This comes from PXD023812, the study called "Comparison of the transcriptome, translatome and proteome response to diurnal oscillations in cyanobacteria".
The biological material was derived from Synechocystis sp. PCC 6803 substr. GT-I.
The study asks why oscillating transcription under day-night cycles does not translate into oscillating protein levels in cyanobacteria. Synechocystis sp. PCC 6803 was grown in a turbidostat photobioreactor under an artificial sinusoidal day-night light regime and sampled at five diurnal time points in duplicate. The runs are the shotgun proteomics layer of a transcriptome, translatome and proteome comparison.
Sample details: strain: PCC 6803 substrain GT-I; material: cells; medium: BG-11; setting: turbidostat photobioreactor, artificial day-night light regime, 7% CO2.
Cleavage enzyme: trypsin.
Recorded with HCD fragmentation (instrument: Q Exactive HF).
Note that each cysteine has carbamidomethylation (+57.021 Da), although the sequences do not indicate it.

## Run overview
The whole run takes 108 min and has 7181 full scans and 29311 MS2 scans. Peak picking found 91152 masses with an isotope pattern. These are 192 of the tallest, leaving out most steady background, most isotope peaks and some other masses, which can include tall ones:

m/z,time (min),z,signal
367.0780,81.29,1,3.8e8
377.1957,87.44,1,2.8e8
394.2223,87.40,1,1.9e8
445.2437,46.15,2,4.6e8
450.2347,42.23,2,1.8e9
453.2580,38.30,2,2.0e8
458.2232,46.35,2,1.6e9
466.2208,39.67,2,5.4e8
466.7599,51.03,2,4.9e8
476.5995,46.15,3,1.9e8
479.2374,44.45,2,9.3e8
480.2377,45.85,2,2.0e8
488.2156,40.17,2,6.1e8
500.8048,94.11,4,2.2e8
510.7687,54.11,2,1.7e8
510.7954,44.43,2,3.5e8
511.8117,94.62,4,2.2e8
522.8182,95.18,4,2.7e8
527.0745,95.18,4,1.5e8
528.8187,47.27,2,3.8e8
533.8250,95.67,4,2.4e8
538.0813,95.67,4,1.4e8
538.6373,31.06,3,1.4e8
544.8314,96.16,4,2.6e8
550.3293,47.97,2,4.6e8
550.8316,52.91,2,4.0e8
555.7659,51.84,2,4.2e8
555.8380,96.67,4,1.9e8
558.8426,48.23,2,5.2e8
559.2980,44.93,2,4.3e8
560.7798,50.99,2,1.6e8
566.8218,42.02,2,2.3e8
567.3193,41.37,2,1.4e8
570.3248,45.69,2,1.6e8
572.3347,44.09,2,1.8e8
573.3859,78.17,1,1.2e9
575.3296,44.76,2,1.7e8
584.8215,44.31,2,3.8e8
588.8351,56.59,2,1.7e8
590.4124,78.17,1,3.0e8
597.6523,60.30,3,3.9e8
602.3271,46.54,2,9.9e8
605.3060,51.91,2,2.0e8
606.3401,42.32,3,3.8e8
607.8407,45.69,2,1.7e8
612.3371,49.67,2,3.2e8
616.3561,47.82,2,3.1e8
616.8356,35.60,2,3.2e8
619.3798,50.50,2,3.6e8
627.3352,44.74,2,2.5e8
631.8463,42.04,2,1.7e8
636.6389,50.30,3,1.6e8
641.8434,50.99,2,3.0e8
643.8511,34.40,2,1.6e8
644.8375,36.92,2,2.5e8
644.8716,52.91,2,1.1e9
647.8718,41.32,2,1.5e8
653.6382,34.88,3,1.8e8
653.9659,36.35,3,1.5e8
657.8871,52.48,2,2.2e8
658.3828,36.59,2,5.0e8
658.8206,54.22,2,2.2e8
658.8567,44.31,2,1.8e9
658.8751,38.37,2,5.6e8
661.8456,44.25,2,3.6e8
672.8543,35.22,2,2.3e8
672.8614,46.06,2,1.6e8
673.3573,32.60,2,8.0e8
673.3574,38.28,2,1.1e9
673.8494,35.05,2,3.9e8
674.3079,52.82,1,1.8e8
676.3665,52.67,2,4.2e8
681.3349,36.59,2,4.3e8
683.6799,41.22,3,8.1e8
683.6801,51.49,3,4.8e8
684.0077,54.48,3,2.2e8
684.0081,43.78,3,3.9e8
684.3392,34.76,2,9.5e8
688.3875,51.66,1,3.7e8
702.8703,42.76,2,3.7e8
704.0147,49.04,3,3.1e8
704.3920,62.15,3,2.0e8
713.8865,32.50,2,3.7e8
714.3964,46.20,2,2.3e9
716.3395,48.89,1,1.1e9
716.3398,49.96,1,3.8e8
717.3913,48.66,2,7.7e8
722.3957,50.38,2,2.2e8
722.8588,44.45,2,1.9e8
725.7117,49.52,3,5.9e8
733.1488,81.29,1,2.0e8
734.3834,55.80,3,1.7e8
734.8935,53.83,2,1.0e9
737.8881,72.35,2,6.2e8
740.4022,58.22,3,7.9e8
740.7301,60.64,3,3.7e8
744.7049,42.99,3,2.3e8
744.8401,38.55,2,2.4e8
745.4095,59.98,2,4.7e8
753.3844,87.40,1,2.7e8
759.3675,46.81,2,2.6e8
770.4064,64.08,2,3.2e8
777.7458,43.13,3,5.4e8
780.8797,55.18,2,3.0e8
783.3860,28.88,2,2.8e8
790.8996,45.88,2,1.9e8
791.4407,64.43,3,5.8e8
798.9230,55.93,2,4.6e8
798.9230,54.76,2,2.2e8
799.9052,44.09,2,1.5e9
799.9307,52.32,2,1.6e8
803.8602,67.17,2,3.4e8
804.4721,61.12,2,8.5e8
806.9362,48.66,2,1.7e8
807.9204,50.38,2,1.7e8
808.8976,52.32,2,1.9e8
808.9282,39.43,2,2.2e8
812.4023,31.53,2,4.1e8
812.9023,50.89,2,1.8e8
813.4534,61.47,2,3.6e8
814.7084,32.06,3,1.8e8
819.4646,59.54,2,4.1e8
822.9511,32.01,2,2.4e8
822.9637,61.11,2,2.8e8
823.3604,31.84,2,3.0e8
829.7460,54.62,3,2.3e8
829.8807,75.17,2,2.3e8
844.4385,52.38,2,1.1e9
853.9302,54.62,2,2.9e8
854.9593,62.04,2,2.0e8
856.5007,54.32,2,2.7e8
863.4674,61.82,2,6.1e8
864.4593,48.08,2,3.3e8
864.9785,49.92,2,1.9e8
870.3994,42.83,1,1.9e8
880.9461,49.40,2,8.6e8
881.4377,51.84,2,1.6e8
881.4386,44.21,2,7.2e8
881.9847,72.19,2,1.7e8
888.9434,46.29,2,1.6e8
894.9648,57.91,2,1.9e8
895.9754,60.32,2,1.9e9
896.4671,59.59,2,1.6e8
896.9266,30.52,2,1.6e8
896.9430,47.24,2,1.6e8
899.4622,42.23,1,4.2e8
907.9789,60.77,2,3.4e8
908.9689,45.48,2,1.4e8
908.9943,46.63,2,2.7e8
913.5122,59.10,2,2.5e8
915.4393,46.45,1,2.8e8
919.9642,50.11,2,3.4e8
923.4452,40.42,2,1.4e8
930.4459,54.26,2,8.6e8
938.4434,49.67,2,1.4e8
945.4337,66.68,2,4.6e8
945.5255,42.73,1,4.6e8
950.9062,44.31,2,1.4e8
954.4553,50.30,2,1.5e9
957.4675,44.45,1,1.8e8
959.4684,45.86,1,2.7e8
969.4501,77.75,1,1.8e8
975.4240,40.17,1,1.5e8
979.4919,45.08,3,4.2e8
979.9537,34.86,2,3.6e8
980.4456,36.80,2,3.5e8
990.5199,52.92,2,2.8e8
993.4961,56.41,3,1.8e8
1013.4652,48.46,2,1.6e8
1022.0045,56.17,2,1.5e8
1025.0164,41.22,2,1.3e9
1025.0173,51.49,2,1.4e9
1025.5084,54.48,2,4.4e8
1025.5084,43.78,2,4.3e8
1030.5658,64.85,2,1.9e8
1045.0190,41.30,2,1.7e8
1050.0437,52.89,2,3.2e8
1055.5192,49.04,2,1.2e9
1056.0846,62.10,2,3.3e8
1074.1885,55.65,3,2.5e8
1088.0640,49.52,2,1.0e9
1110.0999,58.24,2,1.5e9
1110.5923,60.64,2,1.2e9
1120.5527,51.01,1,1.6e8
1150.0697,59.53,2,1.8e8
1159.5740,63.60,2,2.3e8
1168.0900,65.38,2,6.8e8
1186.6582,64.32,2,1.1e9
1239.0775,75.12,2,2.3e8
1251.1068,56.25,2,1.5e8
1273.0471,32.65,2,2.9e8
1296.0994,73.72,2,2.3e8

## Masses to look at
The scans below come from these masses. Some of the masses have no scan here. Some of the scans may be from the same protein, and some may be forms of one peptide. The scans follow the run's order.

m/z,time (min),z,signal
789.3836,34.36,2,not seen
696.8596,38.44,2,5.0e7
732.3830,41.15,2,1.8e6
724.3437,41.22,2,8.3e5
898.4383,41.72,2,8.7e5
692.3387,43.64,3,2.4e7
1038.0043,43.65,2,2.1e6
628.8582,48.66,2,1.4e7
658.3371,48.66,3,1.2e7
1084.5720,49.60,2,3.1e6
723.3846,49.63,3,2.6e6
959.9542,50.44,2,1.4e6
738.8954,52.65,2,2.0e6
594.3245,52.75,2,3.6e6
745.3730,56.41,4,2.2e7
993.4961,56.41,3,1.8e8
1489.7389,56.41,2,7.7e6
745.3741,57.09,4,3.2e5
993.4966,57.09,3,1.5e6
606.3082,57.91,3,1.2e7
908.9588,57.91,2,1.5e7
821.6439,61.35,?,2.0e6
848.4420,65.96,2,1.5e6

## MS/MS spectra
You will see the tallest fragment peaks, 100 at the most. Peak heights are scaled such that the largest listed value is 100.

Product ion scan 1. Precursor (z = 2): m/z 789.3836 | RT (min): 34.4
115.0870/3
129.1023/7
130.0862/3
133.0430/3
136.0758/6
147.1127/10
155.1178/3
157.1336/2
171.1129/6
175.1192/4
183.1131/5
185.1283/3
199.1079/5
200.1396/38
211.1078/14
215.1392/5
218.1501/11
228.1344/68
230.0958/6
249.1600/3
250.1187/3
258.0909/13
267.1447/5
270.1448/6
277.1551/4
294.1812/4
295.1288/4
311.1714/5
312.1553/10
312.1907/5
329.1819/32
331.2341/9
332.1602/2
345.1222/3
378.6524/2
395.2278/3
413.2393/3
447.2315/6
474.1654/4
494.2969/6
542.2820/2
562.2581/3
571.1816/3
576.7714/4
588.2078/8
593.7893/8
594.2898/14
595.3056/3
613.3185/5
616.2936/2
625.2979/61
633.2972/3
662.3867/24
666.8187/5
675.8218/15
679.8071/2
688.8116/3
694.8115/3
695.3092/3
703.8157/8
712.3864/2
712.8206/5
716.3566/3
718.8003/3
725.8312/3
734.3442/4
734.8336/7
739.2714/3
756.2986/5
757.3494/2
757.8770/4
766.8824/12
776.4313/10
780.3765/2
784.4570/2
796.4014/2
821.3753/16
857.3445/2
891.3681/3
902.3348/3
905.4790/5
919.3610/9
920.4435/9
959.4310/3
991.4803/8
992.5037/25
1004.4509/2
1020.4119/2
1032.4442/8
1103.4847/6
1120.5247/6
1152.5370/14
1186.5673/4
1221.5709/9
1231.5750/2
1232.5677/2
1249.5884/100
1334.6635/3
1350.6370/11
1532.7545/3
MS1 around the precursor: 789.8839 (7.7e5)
Match: NLTPCSENPAYLAK, 0.99
Source protein: Photosystem I reaction center subunit III (psaF, P29256)
Peak annotations: 129.1023 y(1)-H2O, 130.0862 y(1)-NH3, 133.0430 immonium C(cam), 136.0758 immonium Y, 147.1127 y(1), 157.1336 internal-LA-CO, 171.1129 internal-TP-CO, 185.1283 internal-LA, 199.1079 internal-TP, 200.1396 a(2), 211.1078 b(2)-NH3, 215.1392 internal-LT, 218.1501 y(2), 228.1344 b(2), 230.0958 internal-PC-CO, 249.1600 internal-YL-CO, 258.0909 internal-PC, 277.1551 internal-YL, 294.1812 internal-LTP-H2O, 311.1714 b(3)-H2O, 312.1553 b(3)-NH3, 312.1907 internal-LTP, 329.1819 b(3), 331.2341 y(3), 332.1602 internal-PAY, 345.1222 internal-PCS, 474.1654 internal-PCSE, 494.2969 y(4), 576.7714 y(10)++, 588.2078 internal-PCSEN, 616.2936 y(11)-H2O++, 625.2979 y(11)++, 662.3867 y(6), 666.8187 y(12)-H2O++, 675.8218 y(12)++, 776.4313 y(7), 780.3765 prec-H2O++, 905.4790 y(8), 992.5037 y(9), 1152.5370 y(10), 1231.5750 y(11)-H2O, 1232.5677 y(11)-NH3, 1249.5884 y(11), 1350.6370 y(12)

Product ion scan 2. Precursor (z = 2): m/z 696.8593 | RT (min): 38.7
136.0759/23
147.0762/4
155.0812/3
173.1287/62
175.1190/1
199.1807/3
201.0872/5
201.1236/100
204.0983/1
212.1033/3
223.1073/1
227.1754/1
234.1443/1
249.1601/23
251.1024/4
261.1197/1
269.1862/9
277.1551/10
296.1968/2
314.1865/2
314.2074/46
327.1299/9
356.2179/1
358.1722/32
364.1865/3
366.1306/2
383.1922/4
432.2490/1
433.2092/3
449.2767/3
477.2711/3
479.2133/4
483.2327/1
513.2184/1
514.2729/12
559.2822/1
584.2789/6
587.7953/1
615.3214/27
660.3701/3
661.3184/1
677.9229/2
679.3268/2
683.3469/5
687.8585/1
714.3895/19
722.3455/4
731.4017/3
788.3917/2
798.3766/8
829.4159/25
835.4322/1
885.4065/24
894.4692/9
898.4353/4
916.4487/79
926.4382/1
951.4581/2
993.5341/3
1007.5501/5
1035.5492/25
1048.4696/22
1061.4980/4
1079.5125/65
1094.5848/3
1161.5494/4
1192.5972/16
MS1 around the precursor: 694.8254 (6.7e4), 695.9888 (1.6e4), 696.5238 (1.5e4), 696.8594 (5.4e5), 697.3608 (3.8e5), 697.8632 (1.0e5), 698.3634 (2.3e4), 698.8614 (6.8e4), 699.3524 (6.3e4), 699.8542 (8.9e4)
Match: not identified

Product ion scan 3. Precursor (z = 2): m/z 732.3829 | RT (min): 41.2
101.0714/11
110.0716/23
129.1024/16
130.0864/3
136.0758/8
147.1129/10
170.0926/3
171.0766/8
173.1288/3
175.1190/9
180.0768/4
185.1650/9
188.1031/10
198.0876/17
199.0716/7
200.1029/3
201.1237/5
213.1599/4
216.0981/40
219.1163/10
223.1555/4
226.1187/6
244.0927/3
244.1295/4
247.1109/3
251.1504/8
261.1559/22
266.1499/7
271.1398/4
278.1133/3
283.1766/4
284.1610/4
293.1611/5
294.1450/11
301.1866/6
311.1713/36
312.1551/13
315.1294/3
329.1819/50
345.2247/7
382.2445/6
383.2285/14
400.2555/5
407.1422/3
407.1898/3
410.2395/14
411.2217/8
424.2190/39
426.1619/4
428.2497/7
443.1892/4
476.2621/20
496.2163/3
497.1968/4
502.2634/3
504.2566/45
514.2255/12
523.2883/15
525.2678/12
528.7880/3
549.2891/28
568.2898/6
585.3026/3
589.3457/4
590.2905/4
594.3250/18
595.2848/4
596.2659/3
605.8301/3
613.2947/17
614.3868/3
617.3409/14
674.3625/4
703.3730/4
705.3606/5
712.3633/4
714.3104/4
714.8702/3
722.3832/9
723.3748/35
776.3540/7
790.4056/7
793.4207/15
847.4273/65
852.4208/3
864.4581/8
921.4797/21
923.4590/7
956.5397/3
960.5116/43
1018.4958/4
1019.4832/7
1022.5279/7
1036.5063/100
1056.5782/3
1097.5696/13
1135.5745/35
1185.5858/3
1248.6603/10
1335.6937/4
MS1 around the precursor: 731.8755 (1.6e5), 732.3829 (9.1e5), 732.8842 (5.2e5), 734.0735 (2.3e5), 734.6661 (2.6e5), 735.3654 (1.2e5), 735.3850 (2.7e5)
Match: (pyro)-QAALHLGSLNTAER, 0.99
Source protein: Gamma-glutamyl phosphate reductase 1 (proA1, P54902)
Peak annotations: 101.0714 immonium Q, 110.0716 immonium H, 175.1190 y(1), 226.1187 a(3), 311.1713 internal-LNT-H2O, 329.1819 internal-LNT, 424.2190 y(8)++, 476.2621 a(5), 504.2566 b(5), 549.2891 y(10)++, 589.3457 a(6), 590.2905 y(5), 605.8301 y(11)++, 617.3409 b(6), 674.3625 b(7), 703.3730 y(6), 723.3748 prec-H2O++, 790.4056 y(7), 847.4273 y(8), 960.5116 y(9), 1097.5696 y(10), 1335.6937 y(13)-NH3

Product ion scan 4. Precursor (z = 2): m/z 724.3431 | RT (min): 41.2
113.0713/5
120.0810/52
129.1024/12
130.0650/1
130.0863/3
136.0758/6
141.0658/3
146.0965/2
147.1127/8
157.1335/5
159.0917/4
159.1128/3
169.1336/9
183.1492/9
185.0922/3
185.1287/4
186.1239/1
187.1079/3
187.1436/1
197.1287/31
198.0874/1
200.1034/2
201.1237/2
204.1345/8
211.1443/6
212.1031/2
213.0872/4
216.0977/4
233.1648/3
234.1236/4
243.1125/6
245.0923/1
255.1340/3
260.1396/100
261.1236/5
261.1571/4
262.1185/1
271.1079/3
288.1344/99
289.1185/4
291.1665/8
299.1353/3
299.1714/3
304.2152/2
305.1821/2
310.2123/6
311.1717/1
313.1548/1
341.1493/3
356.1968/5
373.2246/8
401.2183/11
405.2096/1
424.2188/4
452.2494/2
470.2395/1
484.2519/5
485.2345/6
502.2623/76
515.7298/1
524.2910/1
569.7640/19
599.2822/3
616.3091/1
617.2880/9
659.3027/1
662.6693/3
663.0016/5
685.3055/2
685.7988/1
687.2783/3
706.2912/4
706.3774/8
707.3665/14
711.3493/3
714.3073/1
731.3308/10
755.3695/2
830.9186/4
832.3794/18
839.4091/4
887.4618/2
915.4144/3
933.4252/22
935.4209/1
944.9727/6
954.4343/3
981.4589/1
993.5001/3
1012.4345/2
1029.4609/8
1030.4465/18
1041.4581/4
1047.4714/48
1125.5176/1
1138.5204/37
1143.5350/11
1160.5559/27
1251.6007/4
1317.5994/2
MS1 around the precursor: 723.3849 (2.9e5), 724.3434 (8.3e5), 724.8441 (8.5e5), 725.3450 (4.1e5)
Match: (+26)-NFLNTTNDPNSGK, 0.90
Source protein: Photosystem I reaction center subunit III (psaF, P29256)
Peak annotations: 113.0713 a(1), 120.0810 immonium F, 129.1024 y(1)-H2O, 130.0863 y(1)-NH3, 141.0658 b(1), 147.1127 y(1), 185.0922 internal-DP-CO, 186.1239 y(2)-H2O, 187.1079 y(2)-NH3, 198.0874 internal-NT-H2O, 204.1345 y(2), 212.1031 internal-PN, 213.0872 internal-DP, 216.0977 internal-NT, 260.1396 a(2), 271.1079 b(2)-NH3, 288.1344 b(2), 291.1665 y(3), 299.1353 internal-PNS, 373.2246 a(3), 401.2183 b(3), 405.2096 y(4), 484.2519 y(5)-H2O, 485.2345 y(5)-NH3, 502.2623 y(5), 515.7298 y(10)-NH3++, 599.2822 b(5)-NH3, 616.3091 b(5), 617.2880 y(6), 714.3073 y(7)-NH3, 731.3308 y(7), 832.3794 y(8), 915.4144 y(9)-H2O, 933.4252 y(9), 1029.4609 y(10)-H2O, 1030.4465 y(10)-NH3, 1047.4714 y(10), 1143.5350 y(11)-NH3, 1160.5559 y(11)

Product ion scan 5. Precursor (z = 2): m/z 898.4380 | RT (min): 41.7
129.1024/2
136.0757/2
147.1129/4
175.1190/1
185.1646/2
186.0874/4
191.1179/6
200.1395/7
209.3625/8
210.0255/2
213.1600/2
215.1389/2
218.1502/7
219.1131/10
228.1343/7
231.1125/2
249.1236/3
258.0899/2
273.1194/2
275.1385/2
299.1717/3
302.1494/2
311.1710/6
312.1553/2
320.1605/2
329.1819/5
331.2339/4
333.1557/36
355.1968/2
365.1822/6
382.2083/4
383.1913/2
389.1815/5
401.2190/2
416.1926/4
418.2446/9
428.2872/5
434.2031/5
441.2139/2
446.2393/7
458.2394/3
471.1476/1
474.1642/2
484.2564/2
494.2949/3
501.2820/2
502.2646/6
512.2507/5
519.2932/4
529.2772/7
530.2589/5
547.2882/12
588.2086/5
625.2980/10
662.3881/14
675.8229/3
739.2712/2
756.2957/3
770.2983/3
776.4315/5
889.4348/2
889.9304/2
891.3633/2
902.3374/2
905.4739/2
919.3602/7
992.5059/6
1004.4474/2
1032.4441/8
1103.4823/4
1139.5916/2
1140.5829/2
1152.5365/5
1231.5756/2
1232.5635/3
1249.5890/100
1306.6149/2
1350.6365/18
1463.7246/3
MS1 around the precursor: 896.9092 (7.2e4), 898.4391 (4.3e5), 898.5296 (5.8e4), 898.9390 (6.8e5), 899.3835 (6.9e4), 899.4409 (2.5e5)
Against scan 1, this peptide measures about 218.11 Da heavier. The peaks in common include scan 1's y(7), y(8), y(9), y(10), y(11), y(11)++, y(12) and y(12)++. Shifted by that mass: that scan's b(2) to 446.2393 (b(4) here), b(3) to 547.2882 (b(5) here).
Match: FANLTPCSENPAYLAK, 0.99
Source protein: Photosystem I reaction center subunit III (psaF, P29256)
Peak annotations: 129.1024 y(1)-H2O, 136.0757 immonium Y, 147.1129 y(1), 186.0874 internal-AN, 191.1179 a(2), 200.1395 y(2)-H2O, 215.1389 internal-LT, 218.1502 y(2), 219.1131 b(2), 228.1343 internal-NL, 258.0899 internal-PC, 299.1717 internal-ANL, 311.1710 internal-NLT-H2O, 329.1819 internal-NLT, 331.2339 y(3), 333.1557 b(3), 418.2446 a(4), 446.2393 b(4), 474.1642 internal-PCSE, 494.2949 y(4), 519.2932 a(5), 529.2772 b(5)-H2O, 530.2589 b(5)-NH3, 547.2882 b(5), 588.2086 internal-PCSEN, 625.2980 y(11)++, 662.3881 y(6), 675.8229 y(12)++, 776.4315 y(7), 889.4348 prec-H2O++, 889.9304 prec-NH3++, 905.4739 y(8), 992.5059 y(9), 1152.5365 y(10), 1231.5756 y(11)-H2O, 1232.5635 y(11)-NH3, 1249.5890 y(11), 1350.6365 y(12), 1463.7246 y(13)

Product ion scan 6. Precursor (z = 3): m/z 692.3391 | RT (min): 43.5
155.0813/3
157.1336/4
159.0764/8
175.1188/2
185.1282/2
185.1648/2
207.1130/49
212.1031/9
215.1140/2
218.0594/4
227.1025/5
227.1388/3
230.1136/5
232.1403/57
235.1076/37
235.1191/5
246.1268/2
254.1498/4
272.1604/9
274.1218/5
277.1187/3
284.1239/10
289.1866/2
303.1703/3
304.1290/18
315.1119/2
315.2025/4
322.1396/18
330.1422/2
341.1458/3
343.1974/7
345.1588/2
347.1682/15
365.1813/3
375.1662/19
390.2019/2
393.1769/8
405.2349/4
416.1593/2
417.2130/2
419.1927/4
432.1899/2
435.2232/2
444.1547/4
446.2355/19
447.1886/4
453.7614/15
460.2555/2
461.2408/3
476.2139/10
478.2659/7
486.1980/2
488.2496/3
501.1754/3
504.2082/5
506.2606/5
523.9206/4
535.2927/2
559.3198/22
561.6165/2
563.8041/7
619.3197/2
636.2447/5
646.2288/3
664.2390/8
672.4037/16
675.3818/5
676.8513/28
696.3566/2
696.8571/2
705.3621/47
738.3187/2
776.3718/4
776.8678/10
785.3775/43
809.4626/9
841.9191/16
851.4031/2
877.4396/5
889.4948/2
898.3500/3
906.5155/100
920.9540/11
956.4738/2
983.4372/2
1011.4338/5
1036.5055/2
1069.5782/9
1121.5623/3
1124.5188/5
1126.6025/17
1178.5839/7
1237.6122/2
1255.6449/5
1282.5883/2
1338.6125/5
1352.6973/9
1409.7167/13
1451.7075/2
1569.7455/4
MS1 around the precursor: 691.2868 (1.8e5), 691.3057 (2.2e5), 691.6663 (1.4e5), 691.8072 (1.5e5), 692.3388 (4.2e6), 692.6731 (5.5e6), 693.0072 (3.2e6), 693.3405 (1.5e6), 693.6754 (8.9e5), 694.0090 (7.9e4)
Match: YASALCGPEGYPHLIVDGR, 0.99
Source protein: Photosystem I reaction center subunit III (psaF, P29256)
Peak annotations: 155.0813 internal-GP, 157.1336 internal-AL-CO, 159.0764 internal-AS, 175.1188 y(1), 185.1282 internal-AL, 207.1130 a(2), 212.1031 internal-ASA-H2O, 215.1140 y(2)-NH3, 218.0594 internal-CG, 227.1025 internal-PE, 230.1136 internal-ASA, 232.1403 y(2), 235.1076 b(2), 235.1191 internal-PH, 246.1268 internal-LC-CO, 254.1498 internal-SAL-H2O, 272.1604 internal-SAL, 274.1218 internal-LC, 284.1239 internal-GPE, 304.1290 b(3)-H2O, 315.1119 internal-CGP, 322.1396 b(3), 330.1422 y(3)-NH3, 341.1458 internal-GPEG, 343.1974 internal-ASAL, 345.1588 internal-ALC, 347.1682 y(3), 365.1813 a(4), 375.1662 b(4)-H2O, 393.1769 b(4), 405.2349 y(7)++, 432.1899 internal-SALC, 444.1547 internal-CGPE, 446.2355 y(4), 447.1886 internal-PEGY, 453.7614 y(8)++, 478.2659 a(5), 488.2496 b(5)-H2O, 506.2606 b(5), 535.2927 y(9)++, 559.3198 y(5), 563.8041 y(10)++, 619.3197 y(11)-H2O++, 672.4037 y(6), 675.3818 internal-PHLIVD, 676.8513 y(12)++, 696.3566 y(13)-H2O++, 696.8571 y(13)-H2O++ isotope, 705.3621 y(13)++, 776.3718 y(14)-H2O++, 776.8678 y(14)-NH3++, 785.3775 y(14)++, 809.4626 y(7), 841.9191 y(15)++, 877.4396 y(16)++, 889.4948 y(8)-NH3, 906.5155 y(8), 920.9540 y(17)++, 956.4738 y(18)++, 1069.5782 y(9), 1126.6025 y(10), 1255.6449 y(11), 1352.6973 y(12), 1409.7167 y(13), 1569.7455 y(14)

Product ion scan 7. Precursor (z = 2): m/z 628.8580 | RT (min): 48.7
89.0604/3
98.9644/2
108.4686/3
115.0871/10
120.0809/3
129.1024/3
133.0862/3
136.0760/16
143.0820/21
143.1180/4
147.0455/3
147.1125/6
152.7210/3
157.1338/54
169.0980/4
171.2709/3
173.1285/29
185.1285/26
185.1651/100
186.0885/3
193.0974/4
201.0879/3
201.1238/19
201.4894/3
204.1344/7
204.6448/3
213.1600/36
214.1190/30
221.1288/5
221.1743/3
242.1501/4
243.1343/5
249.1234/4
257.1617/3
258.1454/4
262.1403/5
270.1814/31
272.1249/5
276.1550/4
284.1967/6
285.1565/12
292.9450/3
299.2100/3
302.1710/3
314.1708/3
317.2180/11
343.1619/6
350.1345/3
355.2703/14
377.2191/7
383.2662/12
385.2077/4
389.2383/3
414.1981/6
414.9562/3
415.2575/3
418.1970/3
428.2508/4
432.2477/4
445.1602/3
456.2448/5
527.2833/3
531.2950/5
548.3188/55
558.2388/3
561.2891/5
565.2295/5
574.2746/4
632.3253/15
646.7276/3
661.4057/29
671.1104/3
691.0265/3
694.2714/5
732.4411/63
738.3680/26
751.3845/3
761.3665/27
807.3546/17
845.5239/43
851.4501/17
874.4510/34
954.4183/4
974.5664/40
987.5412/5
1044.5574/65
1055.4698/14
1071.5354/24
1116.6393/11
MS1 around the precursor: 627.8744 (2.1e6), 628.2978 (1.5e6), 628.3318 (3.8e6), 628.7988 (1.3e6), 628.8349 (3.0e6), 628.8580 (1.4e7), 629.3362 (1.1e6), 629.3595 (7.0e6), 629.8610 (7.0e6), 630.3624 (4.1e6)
Match: VIGLLEAEDIGK, 0.99
Source protein: Septum site-determining protein MinD (minD, Q55900)
Peak annotations: 129.1024 y(1)-H2O, 147.1125 y(1), 185.1651 a(2), 204.1344 y(2), 213.1600 b(2), 270.1814 b(3), 284.1967 internal-IGL, 299.2100 y(3)-H2O, 314.1708 internal-LEA, 317.2180 y(3), 355.2703 a(4), 383.2662 b(4), 432.2477 y(4), 445.1602 internal-EAED, 561.2891 y(5), 632.3253 y(6), 761.3665 y(7), 874.4510 y(8), 987.5412 y(9), 1044.5574 y(10)

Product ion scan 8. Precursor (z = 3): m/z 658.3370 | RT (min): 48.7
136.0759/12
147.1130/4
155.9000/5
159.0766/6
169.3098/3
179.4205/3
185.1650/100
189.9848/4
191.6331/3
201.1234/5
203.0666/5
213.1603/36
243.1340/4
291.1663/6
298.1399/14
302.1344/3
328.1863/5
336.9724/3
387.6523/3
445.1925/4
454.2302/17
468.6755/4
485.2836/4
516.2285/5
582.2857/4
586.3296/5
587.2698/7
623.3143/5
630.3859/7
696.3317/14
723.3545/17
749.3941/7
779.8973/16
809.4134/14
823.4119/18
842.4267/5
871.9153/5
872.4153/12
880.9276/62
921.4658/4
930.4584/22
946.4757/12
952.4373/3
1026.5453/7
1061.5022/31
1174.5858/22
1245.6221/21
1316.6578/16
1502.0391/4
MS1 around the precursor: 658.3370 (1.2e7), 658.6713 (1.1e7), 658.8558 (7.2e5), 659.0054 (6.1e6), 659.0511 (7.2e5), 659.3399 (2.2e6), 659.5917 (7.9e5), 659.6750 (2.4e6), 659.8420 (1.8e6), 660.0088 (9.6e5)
Match: IVDSLEAAIDHINQYGSK, 0.99
Source protein: Gamma-glutamyl phosphate reductase 1 (proA1, P54902)
Peak annotations: 136.0759 immonium Y, 147.1130 y(1), 185.1650 a(2), 201.1234 internal-SL, 203.0666 internal-DS, 213.1603 b(2), 243.1340 internal-LE, 291.1663 y(3), 302.1344 internal-VDS, 328.1863 b(3), 445.1925 internal-DSLE, 454.2302 y(4), 582.2857 y(5), 623.3143 y(11)++, 696.3317 y(6), 723.3545 y(13)++, 779.8973 y(14)++, 809.4134 y(7), 823.4119 y(15)++, 871.9153 y(16)-H2O++, 872.4153 y(16)-NH3++, 880.9276 y(16)++, 930.4584 y(17)++, 946.4757 y(8), 1061.5022 y(9), 1174.5858 y(10), 1245.6221 y(11), 1316.6578 y(12)

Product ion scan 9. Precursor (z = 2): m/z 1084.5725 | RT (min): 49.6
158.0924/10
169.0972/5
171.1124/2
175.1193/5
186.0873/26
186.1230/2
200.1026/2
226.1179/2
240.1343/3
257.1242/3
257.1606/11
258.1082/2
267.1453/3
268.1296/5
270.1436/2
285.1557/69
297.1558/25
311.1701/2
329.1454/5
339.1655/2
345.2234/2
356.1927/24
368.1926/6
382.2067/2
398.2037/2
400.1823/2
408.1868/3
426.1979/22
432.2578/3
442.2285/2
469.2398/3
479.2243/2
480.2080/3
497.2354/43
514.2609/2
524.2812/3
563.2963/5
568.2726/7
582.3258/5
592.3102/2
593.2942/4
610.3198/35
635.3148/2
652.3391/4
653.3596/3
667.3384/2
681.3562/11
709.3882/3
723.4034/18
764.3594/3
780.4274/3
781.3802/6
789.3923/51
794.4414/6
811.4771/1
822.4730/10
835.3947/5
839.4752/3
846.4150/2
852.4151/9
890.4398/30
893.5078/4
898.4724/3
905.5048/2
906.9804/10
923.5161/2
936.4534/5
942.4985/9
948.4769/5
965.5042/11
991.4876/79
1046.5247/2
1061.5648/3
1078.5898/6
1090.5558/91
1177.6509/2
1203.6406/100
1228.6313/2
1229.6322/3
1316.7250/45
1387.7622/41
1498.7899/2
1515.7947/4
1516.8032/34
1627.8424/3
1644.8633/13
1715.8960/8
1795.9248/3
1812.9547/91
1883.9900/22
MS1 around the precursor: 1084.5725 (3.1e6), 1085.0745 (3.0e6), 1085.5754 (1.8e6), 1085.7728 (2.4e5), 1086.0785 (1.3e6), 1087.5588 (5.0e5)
Match: NAVAPAQEAIIVTTPEMSAVR, 0.99
Source protein: Septum site-determining protein MinD (minD, Q55900)
Peak annotations: 158.0924 a(2), 169.0972 internal-AP, 171.1124 internal-AV, 175.1193 y(1), 186.0873 b(2), 200.1026 internal-AQ, 240.1343 internal-APA, 257.1606 a(3), 258.1082 internal-QE, 267.1453 b(3)-H2O, 268.1296 b(3)-NH3, 285.1557 b(3), 297.1558 internal-PAQ, 329.1454 internal-AQE, 339.1655 b(4)-NH3, 345.2234 y(3), 356.1927 b(4), 368.1926 internal-APAQ, 400.1823 internal-AQEA, 426.1979 internal-PAQE, 432.2578 y(4), 442.2285 internal-QEAI, 497.2354 internal-PAQEA, 524.2812 b(6), 563.2963 y(5), 610.3198 internal-PAQEAI, 635.3148 b(7)-NH3, 652.3391 b(7), 764.3594 b(8)-NH3, 781.3802 b(8), 789.3923 y(7), 835.3947 b(9)-NH3, 852.4151 b(9), 890.4398 y(8), 898.4724 y(17)-NH3++, 906.9804 y(17)++, 942.4985 y(18)++, 948.4769 b(10)-NH3, 965.5042 b(10), 991.4876 y(9), 1061.5648 b(11)-NH3, 1078.5898 b(11), 1090.5558 y(10), 1177.6509 b(12), 1203.6406 y(11), 1316.7250 y(12), 1387.7622 y(13), 1498.7899 y(14)-H2O, 1516.8032 y(14), 1627.8424 y(15)-NH3, 1644.8633 y(15), 1715.8960 y(16), 1795.9248 y(17)-NH3, 1812.9547 y(17), 1883.9900 y(18)

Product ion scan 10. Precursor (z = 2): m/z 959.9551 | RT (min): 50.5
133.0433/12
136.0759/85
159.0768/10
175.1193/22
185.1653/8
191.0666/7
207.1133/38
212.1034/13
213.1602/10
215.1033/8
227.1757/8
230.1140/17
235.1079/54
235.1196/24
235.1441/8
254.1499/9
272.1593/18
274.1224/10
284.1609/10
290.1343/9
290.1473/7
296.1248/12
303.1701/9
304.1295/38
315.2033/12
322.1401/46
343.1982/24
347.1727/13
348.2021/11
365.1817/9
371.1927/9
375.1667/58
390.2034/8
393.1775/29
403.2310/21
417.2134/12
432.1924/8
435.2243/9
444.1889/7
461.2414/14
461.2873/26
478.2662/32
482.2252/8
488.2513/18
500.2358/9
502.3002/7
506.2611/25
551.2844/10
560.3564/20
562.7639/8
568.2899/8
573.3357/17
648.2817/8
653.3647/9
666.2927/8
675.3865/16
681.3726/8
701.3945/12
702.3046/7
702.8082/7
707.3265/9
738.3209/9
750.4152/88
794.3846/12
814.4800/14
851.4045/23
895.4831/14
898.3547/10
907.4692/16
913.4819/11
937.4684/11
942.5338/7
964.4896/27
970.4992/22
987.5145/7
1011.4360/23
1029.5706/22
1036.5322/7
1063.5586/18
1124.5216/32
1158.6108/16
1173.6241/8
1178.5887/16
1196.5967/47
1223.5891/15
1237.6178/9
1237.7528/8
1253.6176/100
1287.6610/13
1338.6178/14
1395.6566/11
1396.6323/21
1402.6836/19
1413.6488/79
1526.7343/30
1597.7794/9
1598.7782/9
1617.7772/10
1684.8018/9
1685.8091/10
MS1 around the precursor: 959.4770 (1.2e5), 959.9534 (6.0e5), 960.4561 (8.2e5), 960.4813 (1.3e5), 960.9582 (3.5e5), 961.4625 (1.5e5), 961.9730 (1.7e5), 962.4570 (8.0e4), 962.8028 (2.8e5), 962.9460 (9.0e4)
Compared with scan 6, this peptide measures about 156.10 Da lighter. Shared peaks include that scan's b(2), b(3), b(4) and b(5). Shifted by that mass: scan 6's y(3) to 191.0666 (y(2) here), y(4) to 290.1343 (y(3) here), y(7) to 653.3647 (y(6) here), y(8) to 750.4152 (y(7) here), y(9) to 913.4819 (y(8) here).
Match: YASALCGPEGYPHLIVDG, 0.99
Source protein: Photosystem I reaction center subunit III (psaF, P29256)
Peak annotations: 133.0433 immonium C(cam), 136.0759 immonium Y, 159.0768 internal-AS, 185.1653 internal-IV-CO, 191.0666 y(2), 207.1133 a(2), 212.1034 internal-ASA-H2O, 213.1602 internal-IV, 215.1033 internal-VD, 227.1757 internal-LI, 230.1140 internal-ASA, 235.1079 b(2), 235.1196 internal-PH, 254.1499 internal-SAL-H2O, 272.1593 internal-SAL, 274.1224 internal-LC, 290.1343 y(3), 304.1295 b(3)-H2O, 322.1401 b(3), 343.1982 internal-ASAL, 348.2021 internal-PHL, 365.1817 a(4), 375.1667 b(4)-H2O, 393.1775 b(4), 432.1924 internal-SALC, 461.2873 internal-PHLI, 478.2662 a(5), 488.2513 b(5)-H2O, 506.2611 b(5), 560.3564 internal-PHLIV, 648.2817 b(6)-H2O, 653.3647 y(6), 666.2927 b(6), 675.3865 internal-PHLIVD, 702.3046 b(13)++, 702.8082 b(13)++ isotope, 707.3265 y(13)++, 750.4152 y(7), 913.4819 y(8), 970.4992 y(9), 1178.5887 y(11)-H2O, 1196.5967 y(11), 1253.6176 y(12), 1413.6488 y(13), 1526.7343 y(14), 1597.7794 y(15), 1598.7782 y(15) isotope, 1684.8018 y(16), 1685.8091 y(16) isotope

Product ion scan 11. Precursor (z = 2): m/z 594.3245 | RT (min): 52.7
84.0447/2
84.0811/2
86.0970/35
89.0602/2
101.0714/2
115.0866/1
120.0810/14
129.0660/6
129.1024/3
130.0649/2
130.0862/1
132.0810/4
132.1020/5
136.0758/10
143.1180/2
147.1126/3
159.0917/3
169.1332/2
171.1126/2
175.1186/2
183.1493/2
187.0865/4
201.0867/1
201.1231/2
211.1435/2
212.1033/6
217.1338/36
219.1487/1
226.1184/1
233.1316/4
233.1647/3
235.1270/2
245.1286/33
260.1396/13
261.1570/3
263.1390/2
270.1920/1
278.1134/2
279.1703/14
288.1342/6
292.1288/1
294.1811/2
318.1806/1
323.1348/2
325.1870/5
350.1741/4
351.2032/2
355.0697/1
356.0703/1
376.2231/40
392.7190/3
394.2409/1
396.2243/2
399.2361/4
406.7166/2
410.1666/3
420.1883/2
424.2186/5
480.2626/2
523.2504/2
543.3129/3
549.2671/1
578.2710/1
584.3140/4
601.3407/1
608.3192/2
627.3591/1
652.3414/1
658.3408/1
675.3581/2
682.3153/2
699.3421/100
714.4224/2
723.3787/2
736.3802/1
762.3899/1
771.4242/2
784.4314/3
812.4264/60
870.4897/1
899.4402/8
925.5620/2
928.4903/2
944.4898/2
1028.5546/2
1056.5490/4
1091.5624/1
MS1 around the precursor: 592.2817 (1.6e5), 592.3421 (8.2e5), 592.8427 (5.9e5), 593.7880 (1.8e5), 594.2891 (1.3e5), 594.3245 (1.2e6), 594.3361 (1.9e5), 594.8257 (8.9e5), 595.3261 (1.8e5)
Match: RLEGQDIPFL, 0.99
Source protein: Septum site-determining protein MinD (minD, Q55900)
Peak annotations: 84.0447 immonium E-H2O, 86.0970 immonium L/I, 101.0714 immonium Q, 120.0810 immonium F, 132.1020 y(1), 183.1493 internal-IP-CO, 211.1435 internal-IP, 217.1338 internal-PF-CO, 245.1286 internal-PF, 270.1920 b(2), 279.1703 y(2), 350.1741 b(6)++, 376.2231 y(3), 399.2361 b(3), 406.7166 b(7)++, 584.3140 b(5), 682.3153 b(6)-NH3, 699.3421 b(6), 784.4314 a(7), 812.4264 b(7), 1028.5546 a(9), 1056.5490 b(9)

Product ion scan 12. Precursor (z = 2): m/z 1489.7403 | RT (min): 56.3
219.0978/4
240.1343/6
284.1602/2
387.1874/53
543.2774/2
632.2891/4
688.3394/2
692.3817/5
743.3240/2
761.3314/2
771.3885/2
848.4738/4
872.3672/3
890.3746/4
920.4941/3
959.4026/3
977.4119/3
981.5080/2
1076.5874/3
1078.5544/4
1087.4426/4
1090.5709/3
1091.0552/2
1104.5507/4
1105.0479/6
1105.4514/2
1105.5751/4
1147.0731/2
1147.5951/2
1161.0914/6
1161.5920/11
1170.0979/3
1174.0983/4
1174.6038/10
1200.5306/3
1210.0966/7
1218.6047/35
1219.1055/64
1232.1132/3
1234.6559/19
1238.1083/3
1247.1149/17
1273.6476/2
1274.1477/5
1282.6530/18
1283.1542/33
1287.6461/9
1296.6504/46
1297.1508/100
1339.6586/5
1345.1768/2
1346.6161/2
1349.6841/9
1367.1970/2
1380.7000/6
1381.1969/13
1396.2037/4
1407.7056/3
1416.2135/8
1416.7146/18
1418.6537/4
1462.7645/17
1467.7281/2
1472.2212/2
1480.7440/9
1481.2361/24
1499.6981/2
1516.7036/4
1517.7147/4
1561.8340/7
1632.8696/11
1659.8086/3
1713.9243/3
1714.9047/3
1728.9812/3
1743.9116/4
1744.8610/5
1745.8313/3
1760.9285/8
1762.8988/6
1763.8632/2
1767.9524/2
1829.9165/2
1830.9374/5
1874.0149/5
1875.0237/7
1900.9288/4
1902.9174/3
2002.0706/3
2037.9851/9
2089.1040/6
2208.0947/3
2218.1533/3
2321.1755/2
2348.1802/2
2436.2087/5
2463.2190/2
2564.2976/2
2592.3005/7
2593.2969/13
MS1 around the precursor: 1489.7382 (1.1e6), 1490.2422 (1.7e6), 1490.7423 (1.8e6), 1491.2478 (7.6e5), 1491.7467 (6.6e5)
Match: TSLSQDEESQLQAVLDRHGLLDGVPAAE, 0.99
Source protein: Sll1106 protein (sll1106, P74720)
Peak annotations: 219.0978 y(2), 240.1343 internal-PAA, 284.1602 b(3)-H2O, 387.1874 y(4), 543.2774 y(6), 632.2891 b(6), 743.3240 b(7)-H2O, 761.3314 b(7), 771.3885 y(8), 872.3672 b(8)-H2O, 890.3746 b(8), 959.4026 b(9)-H2O, 977.4119 b(9), 1078.5544 y(11), 1104.5507 b(20)++, 1105.0479 b(20)++ isotope, 1161.0914 b(21)++, 1161.5920 b(21)++ isotope, 1174.0983 y(22)++, 1174.6038 y(22)++ isotope, 1200.5306 b(11)-H2O, 1210.0966 b(22)-NH3++, 1218.6047 b(22)++, 1219.1055 b(22)++ isotope, 1234.6559 y(12), 1238.1083 b(23)-H2O++, 1247.1149 b(23)++, 1287.6461 b(24)-H2O++, 1296.6504 b(24)++, 1297.1508 b(24)++ isotope, 1345.1768 b(25)++, 1346.6161 b(12), 1349.6841 y(13), 1380.7000 b(26)++, 1381.1969 b(26)++ isotope, 1407.7056 b(27)-NH3++, 1416.2135 b(27)++, 1416.7146 b(27)++ isotope, 1462.7645 y(14), 1480.7440 prec-H2O++, 1481.2361 prec-NH3++, 1499.6981 b(14)-NH3, 1516.7036 b(14), 1517.7147 b(14) isotope, 1561.8340 y(15), 1632.8696 y(16), 1743.9116 y(17)-NH3, 1760.9285 y(17), 1874.0149 y(18), 1875.0237 y(18) isotope, 1900.9288 b(17), 2002.0706 y(19), 2037.9851 b(18), 2089.1040 y(20), 2208.0947 b(20), 2218.1533 y(21), 2321.1755 b(21), 2436.2087 b(22), 2564.2976 a(24), 2592.3005 b(24), 2593.2969 b(24) isotope

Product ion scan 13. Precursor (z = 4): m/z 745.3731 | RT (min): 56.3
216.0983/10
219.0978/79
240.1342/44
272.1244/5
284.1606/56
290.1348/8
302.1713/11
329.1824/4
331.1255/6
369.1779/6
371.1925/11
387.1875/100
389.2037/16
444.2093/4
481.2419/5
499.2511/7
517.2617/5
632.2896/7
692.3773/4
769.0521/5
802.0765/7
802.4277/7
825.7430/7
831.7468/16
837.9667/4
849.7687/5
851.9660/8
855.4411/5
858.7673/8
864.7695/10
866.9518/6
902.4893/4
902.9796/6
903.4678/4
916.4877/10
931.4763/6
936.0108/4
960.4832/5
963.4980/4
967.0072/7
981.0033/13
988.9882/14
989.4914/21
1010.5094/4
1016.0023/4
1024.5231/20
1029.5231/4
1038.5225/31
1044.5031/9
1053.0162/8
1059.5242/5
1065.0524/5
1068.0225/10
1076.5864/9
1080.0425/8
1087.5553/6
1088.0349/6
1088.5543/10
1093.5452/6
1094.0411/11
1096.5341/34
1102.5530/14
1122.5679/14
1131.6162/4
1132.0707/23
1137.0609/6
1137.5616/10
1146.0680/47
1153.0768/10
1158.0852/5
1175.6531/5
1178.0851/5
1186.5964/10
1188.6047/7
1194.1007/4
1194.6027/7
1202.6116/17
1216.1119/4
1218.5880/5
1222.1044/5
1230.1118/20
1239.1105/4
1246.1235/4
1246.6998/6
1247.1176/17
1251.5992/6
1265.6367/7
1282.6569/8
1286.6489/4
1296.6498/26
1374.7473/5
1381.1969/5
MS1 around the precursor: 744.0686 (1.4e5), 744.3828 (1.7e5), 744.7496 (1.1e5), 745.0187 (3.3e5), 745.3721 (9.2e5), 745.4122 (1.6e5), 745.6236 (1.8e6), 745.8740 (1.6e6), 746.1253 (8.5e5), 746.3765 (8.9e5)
Same neutral mass as scan 12, at another charge and at about the same time. Shared peaks include that scan's b(6), b(23)++, b(24)++, y(2) and y(4).
Match: TSLSQDEESQLQAVLDRHGLLDGVPAAE, 0.90
Source protein: Sll1106 protein (sll1106, P74720)
Peak annotations: 219.0978 y(2), 240.1342 internal-PAA, 272.1244 y(3)-H2O, 284.1606 b(3)-H2O, 290.1348 y(3), 302.1713 b(3), 329.1824 internal-LSQ, 331.1255 internal-SQD, 369.1779 y(4)-H2O, 371.1925 b(4)-H2O, 387.1875 y(4), 389.2037 b(4), 444.2093 internal-LSQD, 499.2511 b(5)-H2O, 517.2617 b(5), 632.2896 b(6), 831.7468 b(23)+++, 864.7695 b(24)+++, 1247.1176 b(23)++, 1296.6498 b(24)++

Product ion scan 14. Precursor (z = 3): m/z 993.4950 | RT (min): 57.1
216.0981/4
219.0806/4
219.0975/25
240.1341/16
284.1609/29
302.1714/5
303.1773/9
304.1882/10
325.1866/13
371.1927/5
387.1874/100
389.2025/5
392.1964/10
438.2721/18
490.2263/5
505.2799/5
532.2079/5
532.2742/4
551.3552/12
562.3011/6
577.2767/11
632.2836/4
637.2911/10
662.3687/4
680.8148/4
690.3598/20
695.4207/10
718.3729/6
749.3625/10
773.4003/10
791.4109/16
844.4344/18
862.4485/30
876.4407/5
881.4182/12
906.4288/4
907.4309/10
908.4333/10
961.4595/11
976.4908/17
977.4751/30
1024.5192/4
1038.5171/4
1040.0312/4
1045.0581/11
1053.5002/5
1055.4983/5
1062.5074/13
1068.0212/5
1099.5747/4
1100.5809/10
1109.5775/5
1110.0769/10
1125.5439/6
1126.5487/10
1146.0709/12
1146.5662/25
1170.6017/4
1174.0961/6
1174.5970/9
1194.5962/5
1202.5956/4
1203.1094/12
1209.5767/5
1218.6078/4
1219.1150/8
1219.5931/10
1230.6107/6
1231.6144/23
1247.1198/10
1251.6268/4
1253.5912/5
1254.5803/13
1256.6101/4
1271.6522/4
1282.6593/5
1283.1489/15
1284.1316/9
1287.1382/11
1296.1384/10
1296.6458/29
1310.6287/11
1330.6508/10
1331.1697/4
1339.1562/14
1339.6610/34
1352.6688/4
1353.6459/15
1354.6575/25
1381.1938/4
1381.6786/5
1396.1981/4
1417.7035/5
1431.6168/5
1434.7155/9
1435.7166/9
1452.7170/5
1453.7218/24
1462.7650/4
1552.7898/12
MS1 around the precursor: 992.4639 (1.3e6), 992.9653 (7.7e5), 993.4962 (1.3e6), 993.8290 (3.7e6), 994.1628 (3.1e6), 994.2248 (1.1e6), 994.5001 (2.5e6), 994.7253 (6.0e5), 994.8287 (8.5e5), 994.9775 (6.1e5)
Same neutral mass as scan 13, in a different charge state. Shared peaks include that scan's b(3), b(4), b(6), b(23)++, b(24)++, y(2) and y(4).
Match: TSLSQDEESQLQAVLDRHGLLDGVPAAE, 0.90
Source protein: Sll1106 protein (sll1106, P74720)
Peak annotations: 219.0975 y(2), 240.1341 internal-PAA, 284.1609 b(3)-H2O, 302.1714 b(3), 325.1866 internal-GVPA, 371.1927 b(4)-H2O, 387.1874 y(4), 389.2025 b(4), 632.2836 b(6), 1045.0581 y(20)++, 1100.5809 y(21)-H2O++, 1109.5775 y(21)++, 1110.0769 y(21)++ isotope, 1174.0961 y(22)++, 1174.5970 y(22)++ isotope, 1218.6078 b(22)++, 1219.1150 b(22)++ isotope, 1231.6144 y(23)++, 1247.1198 b(23)++, 1287.1382 y(24)-NH3++, 1296.6458 b(24)++, 1330.6508 y(25)-NH3++, 1339.1562 y(25)++, 1339.6610 y(25)++ isotope, 1462.7650 y(14)

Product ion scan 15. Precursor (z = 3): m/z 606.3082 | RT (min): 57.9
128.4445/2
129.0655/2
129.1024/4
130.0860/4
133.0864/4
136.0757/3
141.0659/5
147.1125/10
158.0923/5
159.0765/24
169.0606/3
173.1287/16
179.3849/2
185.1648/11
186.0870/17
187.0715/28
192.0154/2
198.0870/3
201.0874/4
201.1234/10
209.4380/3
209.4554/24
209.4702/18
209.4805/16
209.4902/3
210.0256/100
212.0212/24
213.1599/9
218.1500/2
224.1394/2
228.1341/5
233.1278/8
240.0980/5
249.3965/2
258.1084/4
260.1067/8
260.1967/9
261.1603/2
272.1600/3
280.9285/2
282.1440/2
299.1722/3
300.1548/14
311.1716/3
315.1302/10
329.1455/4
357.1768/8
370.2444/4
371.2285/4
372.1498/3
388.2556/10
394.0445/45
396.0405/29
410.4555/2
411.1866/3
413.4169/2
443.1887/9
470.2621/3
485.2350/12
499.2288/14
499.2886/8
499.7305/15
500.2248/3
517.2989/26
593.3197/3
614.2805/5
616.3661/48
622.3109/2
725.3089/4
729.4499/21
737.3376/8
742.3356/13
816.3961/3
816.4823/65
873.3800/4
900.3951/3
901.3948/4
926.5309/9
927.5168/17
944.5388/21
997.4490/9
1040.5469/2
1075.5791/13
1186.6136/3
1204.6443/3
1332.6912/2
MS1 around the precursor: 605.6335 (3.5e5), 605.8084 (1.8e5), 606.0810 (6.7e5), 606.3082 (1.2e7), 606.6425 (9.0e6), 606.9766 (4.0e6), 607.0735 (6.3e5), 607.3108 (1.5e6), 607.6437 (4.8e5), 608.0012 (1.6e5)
Match: DAINAEQMQSLVEQLK, 0.99
Source protein: Septum site-determining protein MinD (minD, Q55900)
Peak annotations: 129.1024 y(1)-H2O, 130.0860 y(1)-NH3, 147.1125 y(1), 158.0923 internal-NA-CO, 159.0765 a(2), 169.0606 b(2)-H2O, 173.1287 internal-SL-CO, 185.1648 internal-LV-CO, 186.0870 internal-NA, 187.0715 b(2), 201.0874 internal-AE, 201.1234 internal-SL, 213.1599 internal-LV, 228.1341 internal-IN, 240.0980 internal-EQ-H2O, 258.1084 internal-EQ, 260.1067 internal-QM, 260.1967 y(2), 272.1600 a(3), 282.1440 b(3)-H2O, 299.1722 internal-AIN, 300.1548 b(3), 315.1302 internal-NAE, 329.1455 internal-AEQ, 357.1768 internal-VEQ, 370.2444 y(3)-H2O, 371.2285 y(3)-NH3, 388.2556 y(3), 443.1887 internal-NAEQ, 470.2621 internal-LVEQ, 485.2350 b(5), 499.2886 y(4)-H2O, 517.2989 y(4), 593.3197 y(10)-H2O++, 614.2805 b(6), 616.3661 y(5), 725.3089 b(7)-NH3, 729.4499 y(6), 742.3356 b(7), 816.4823 y(7), 873.3800 b(8), 926.5309 y(8)-H2O, 927.5168 y(8)-NH3, 944.5388 y(8), 1075.5791 y(9), 1186.6136 y(10)-NH3, 1332.6912 y(11)

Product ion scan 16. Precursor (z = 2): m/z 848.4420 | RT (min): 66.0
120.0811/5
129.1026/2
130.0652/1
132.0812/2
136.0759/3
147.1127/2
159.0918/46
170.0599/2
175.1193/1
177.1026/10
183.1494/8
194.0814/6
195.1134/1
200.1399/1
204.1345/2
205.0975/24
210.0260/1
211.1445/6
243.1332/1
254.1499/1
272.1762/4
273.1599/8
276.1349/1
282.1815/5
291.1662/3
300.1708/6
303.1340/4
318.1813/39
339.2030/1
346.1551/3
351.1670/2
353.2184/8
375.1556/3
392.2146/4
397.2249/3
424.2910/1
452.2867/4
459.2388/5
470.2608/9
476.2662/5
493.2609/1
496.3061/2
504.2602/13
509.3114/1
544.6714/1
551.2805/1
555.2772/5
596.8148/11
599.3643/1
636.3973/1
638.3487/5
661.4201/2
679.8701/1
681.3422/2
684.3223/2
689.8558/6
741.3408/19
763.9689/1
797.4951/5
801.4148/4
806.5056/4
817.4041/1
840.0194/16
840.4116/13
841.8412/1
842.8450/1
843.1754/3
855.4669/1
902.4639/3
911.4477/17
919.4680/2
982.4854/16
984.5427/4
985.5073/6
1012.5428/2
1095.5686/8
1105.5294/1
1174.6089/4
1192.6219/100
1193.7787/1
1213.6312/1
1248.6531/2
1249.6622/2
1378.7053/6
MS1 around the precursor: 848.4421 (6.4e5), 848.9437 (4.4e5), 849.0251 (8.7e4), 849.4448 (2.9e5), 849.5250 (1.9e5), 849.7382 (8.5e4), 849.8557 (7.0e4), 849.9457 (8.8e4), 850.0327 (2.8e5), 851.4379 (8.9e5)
Match: GFLWPLAAVGEYTSGK, 0.99
Source protein: Photosystem I reaction center subunit III (psaF, P29256)
Peak annotations: 120.0811 immonium F, 129.1026 y(1)-H2O, 136.0759 immonium Y, 147.1127 y(1), 159.0918 immonium W, 177.1026 a(2), 183.1494 internal-PL-CO, 204.1345 y(2), 205.0975 b(2), 211.1445 internal-PL, 282.1815 internal-PLA, 291.1662 y(3), 300.1708 b(3)-H2O, 318.1813 b(3), 353.2184 internal-PLAA, 392.2146 y(4), 397.2249 internal-LWP, 452.2867 internal-PLAAV, 476.2662 a(4), 504.2602 b(4), 509.3114 internal-PLAAVG, 555.2772 y(5), 596.8148 y(12)++, 681.3422 y(13)-NH3++, 684.3223 y(6), 689.8558 y(13)++, 741.3408 y(7), 840.4116 y(8), 911.4477 y(9), 982.4854 y(10), 1095.5686 y(11), 1174.6089 y(12)-H2O, 1192.6219 y(12), 1378.7053 y(13)

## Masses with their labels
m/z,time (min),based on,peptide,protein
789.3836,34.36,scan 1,NLTPCSENPAYLAK,psaF
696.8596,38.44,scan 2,unlabelled,-
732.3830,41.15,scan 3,(pyro)-QAALHLGSLNTAER,proA1
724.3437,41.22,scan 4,(+26)-NFLNTTNDPNSGK,psaF
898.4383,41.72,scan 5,FANLTPCSENPAYLAK,psaF
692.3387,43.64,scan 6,YASALCGPEGYPHLIVDGR,psaF
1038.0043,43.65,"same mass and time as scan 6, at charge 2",YASALCGPEGYPHLIVDGR,psaF
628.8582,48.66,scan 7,VIGLLEAEDIGK,minD
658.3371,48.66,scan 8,IVDSLEAAIDHINQYGSK,proA1
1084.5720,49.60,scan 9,NAVAPAQEAIIVTTPEMSAVR,minD
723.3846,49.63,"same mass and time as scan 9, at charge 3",NAVAPAQEAIIVTTPEMSAVR,minD
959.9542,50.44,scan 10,YASALCGPEGYPHLIVDG,psaF
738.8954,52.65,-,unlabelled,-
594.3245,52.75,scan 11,RLEGQDIPFL,minD
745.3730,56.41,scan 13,TSLSQDEESQLQAVLDRHGLLDGVPAAE,Sll1106 protein (P74720)
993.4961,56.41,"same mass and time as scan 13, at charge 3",TSLSQDEESQLQAVLDRHGLLDGVPAAE,Sll1106 protein (P74720)
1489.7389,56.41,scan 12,TSLSQDEESQLQAVLDRHGLLDGVPAAE,Sll1106 protein (P74720)
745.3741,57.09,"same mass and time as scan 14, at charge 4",TSLSQDEESQLQAVLDRHGLLDGVPAAE,Sll1106 protein (P74720)
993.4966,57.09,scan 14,TSLSQDEESQLQAVLDRHGLLDGVPAAE,Sll1106 protein (P74720)
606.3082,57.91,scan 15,DAINAEQMQSLVEQLK,minD
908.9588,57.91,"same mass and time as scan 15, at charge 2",DAINAEQMQSLVEQLK,minD
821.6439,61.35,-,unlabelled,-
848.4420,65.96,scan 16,GFLWPLAAVGEYTSGK,psaF

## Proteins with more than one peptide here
- Scans 1, 4, 5, 6, 10 and 16: 6 peptides of Photosystem I reaction center subunit III (psaF, P29256). These scans cover residues 26-41, 44-56, 62-80 and 137-152 of its 165 residues.
- Scans 3 and 8: 2 peptides of Gamma-glutamyl phosphate reductase 1 (proA1, P54902). These scans cover residues 19-32 and 323-340 of its 433 residues.
- Scans 7, 9, 11 and 15: 4 peptides of Septum site-determining protein MinD (minD, Q55900). These scans cover residues 95-110, 130-150, 155-166 and 237-246 of its 266 residues.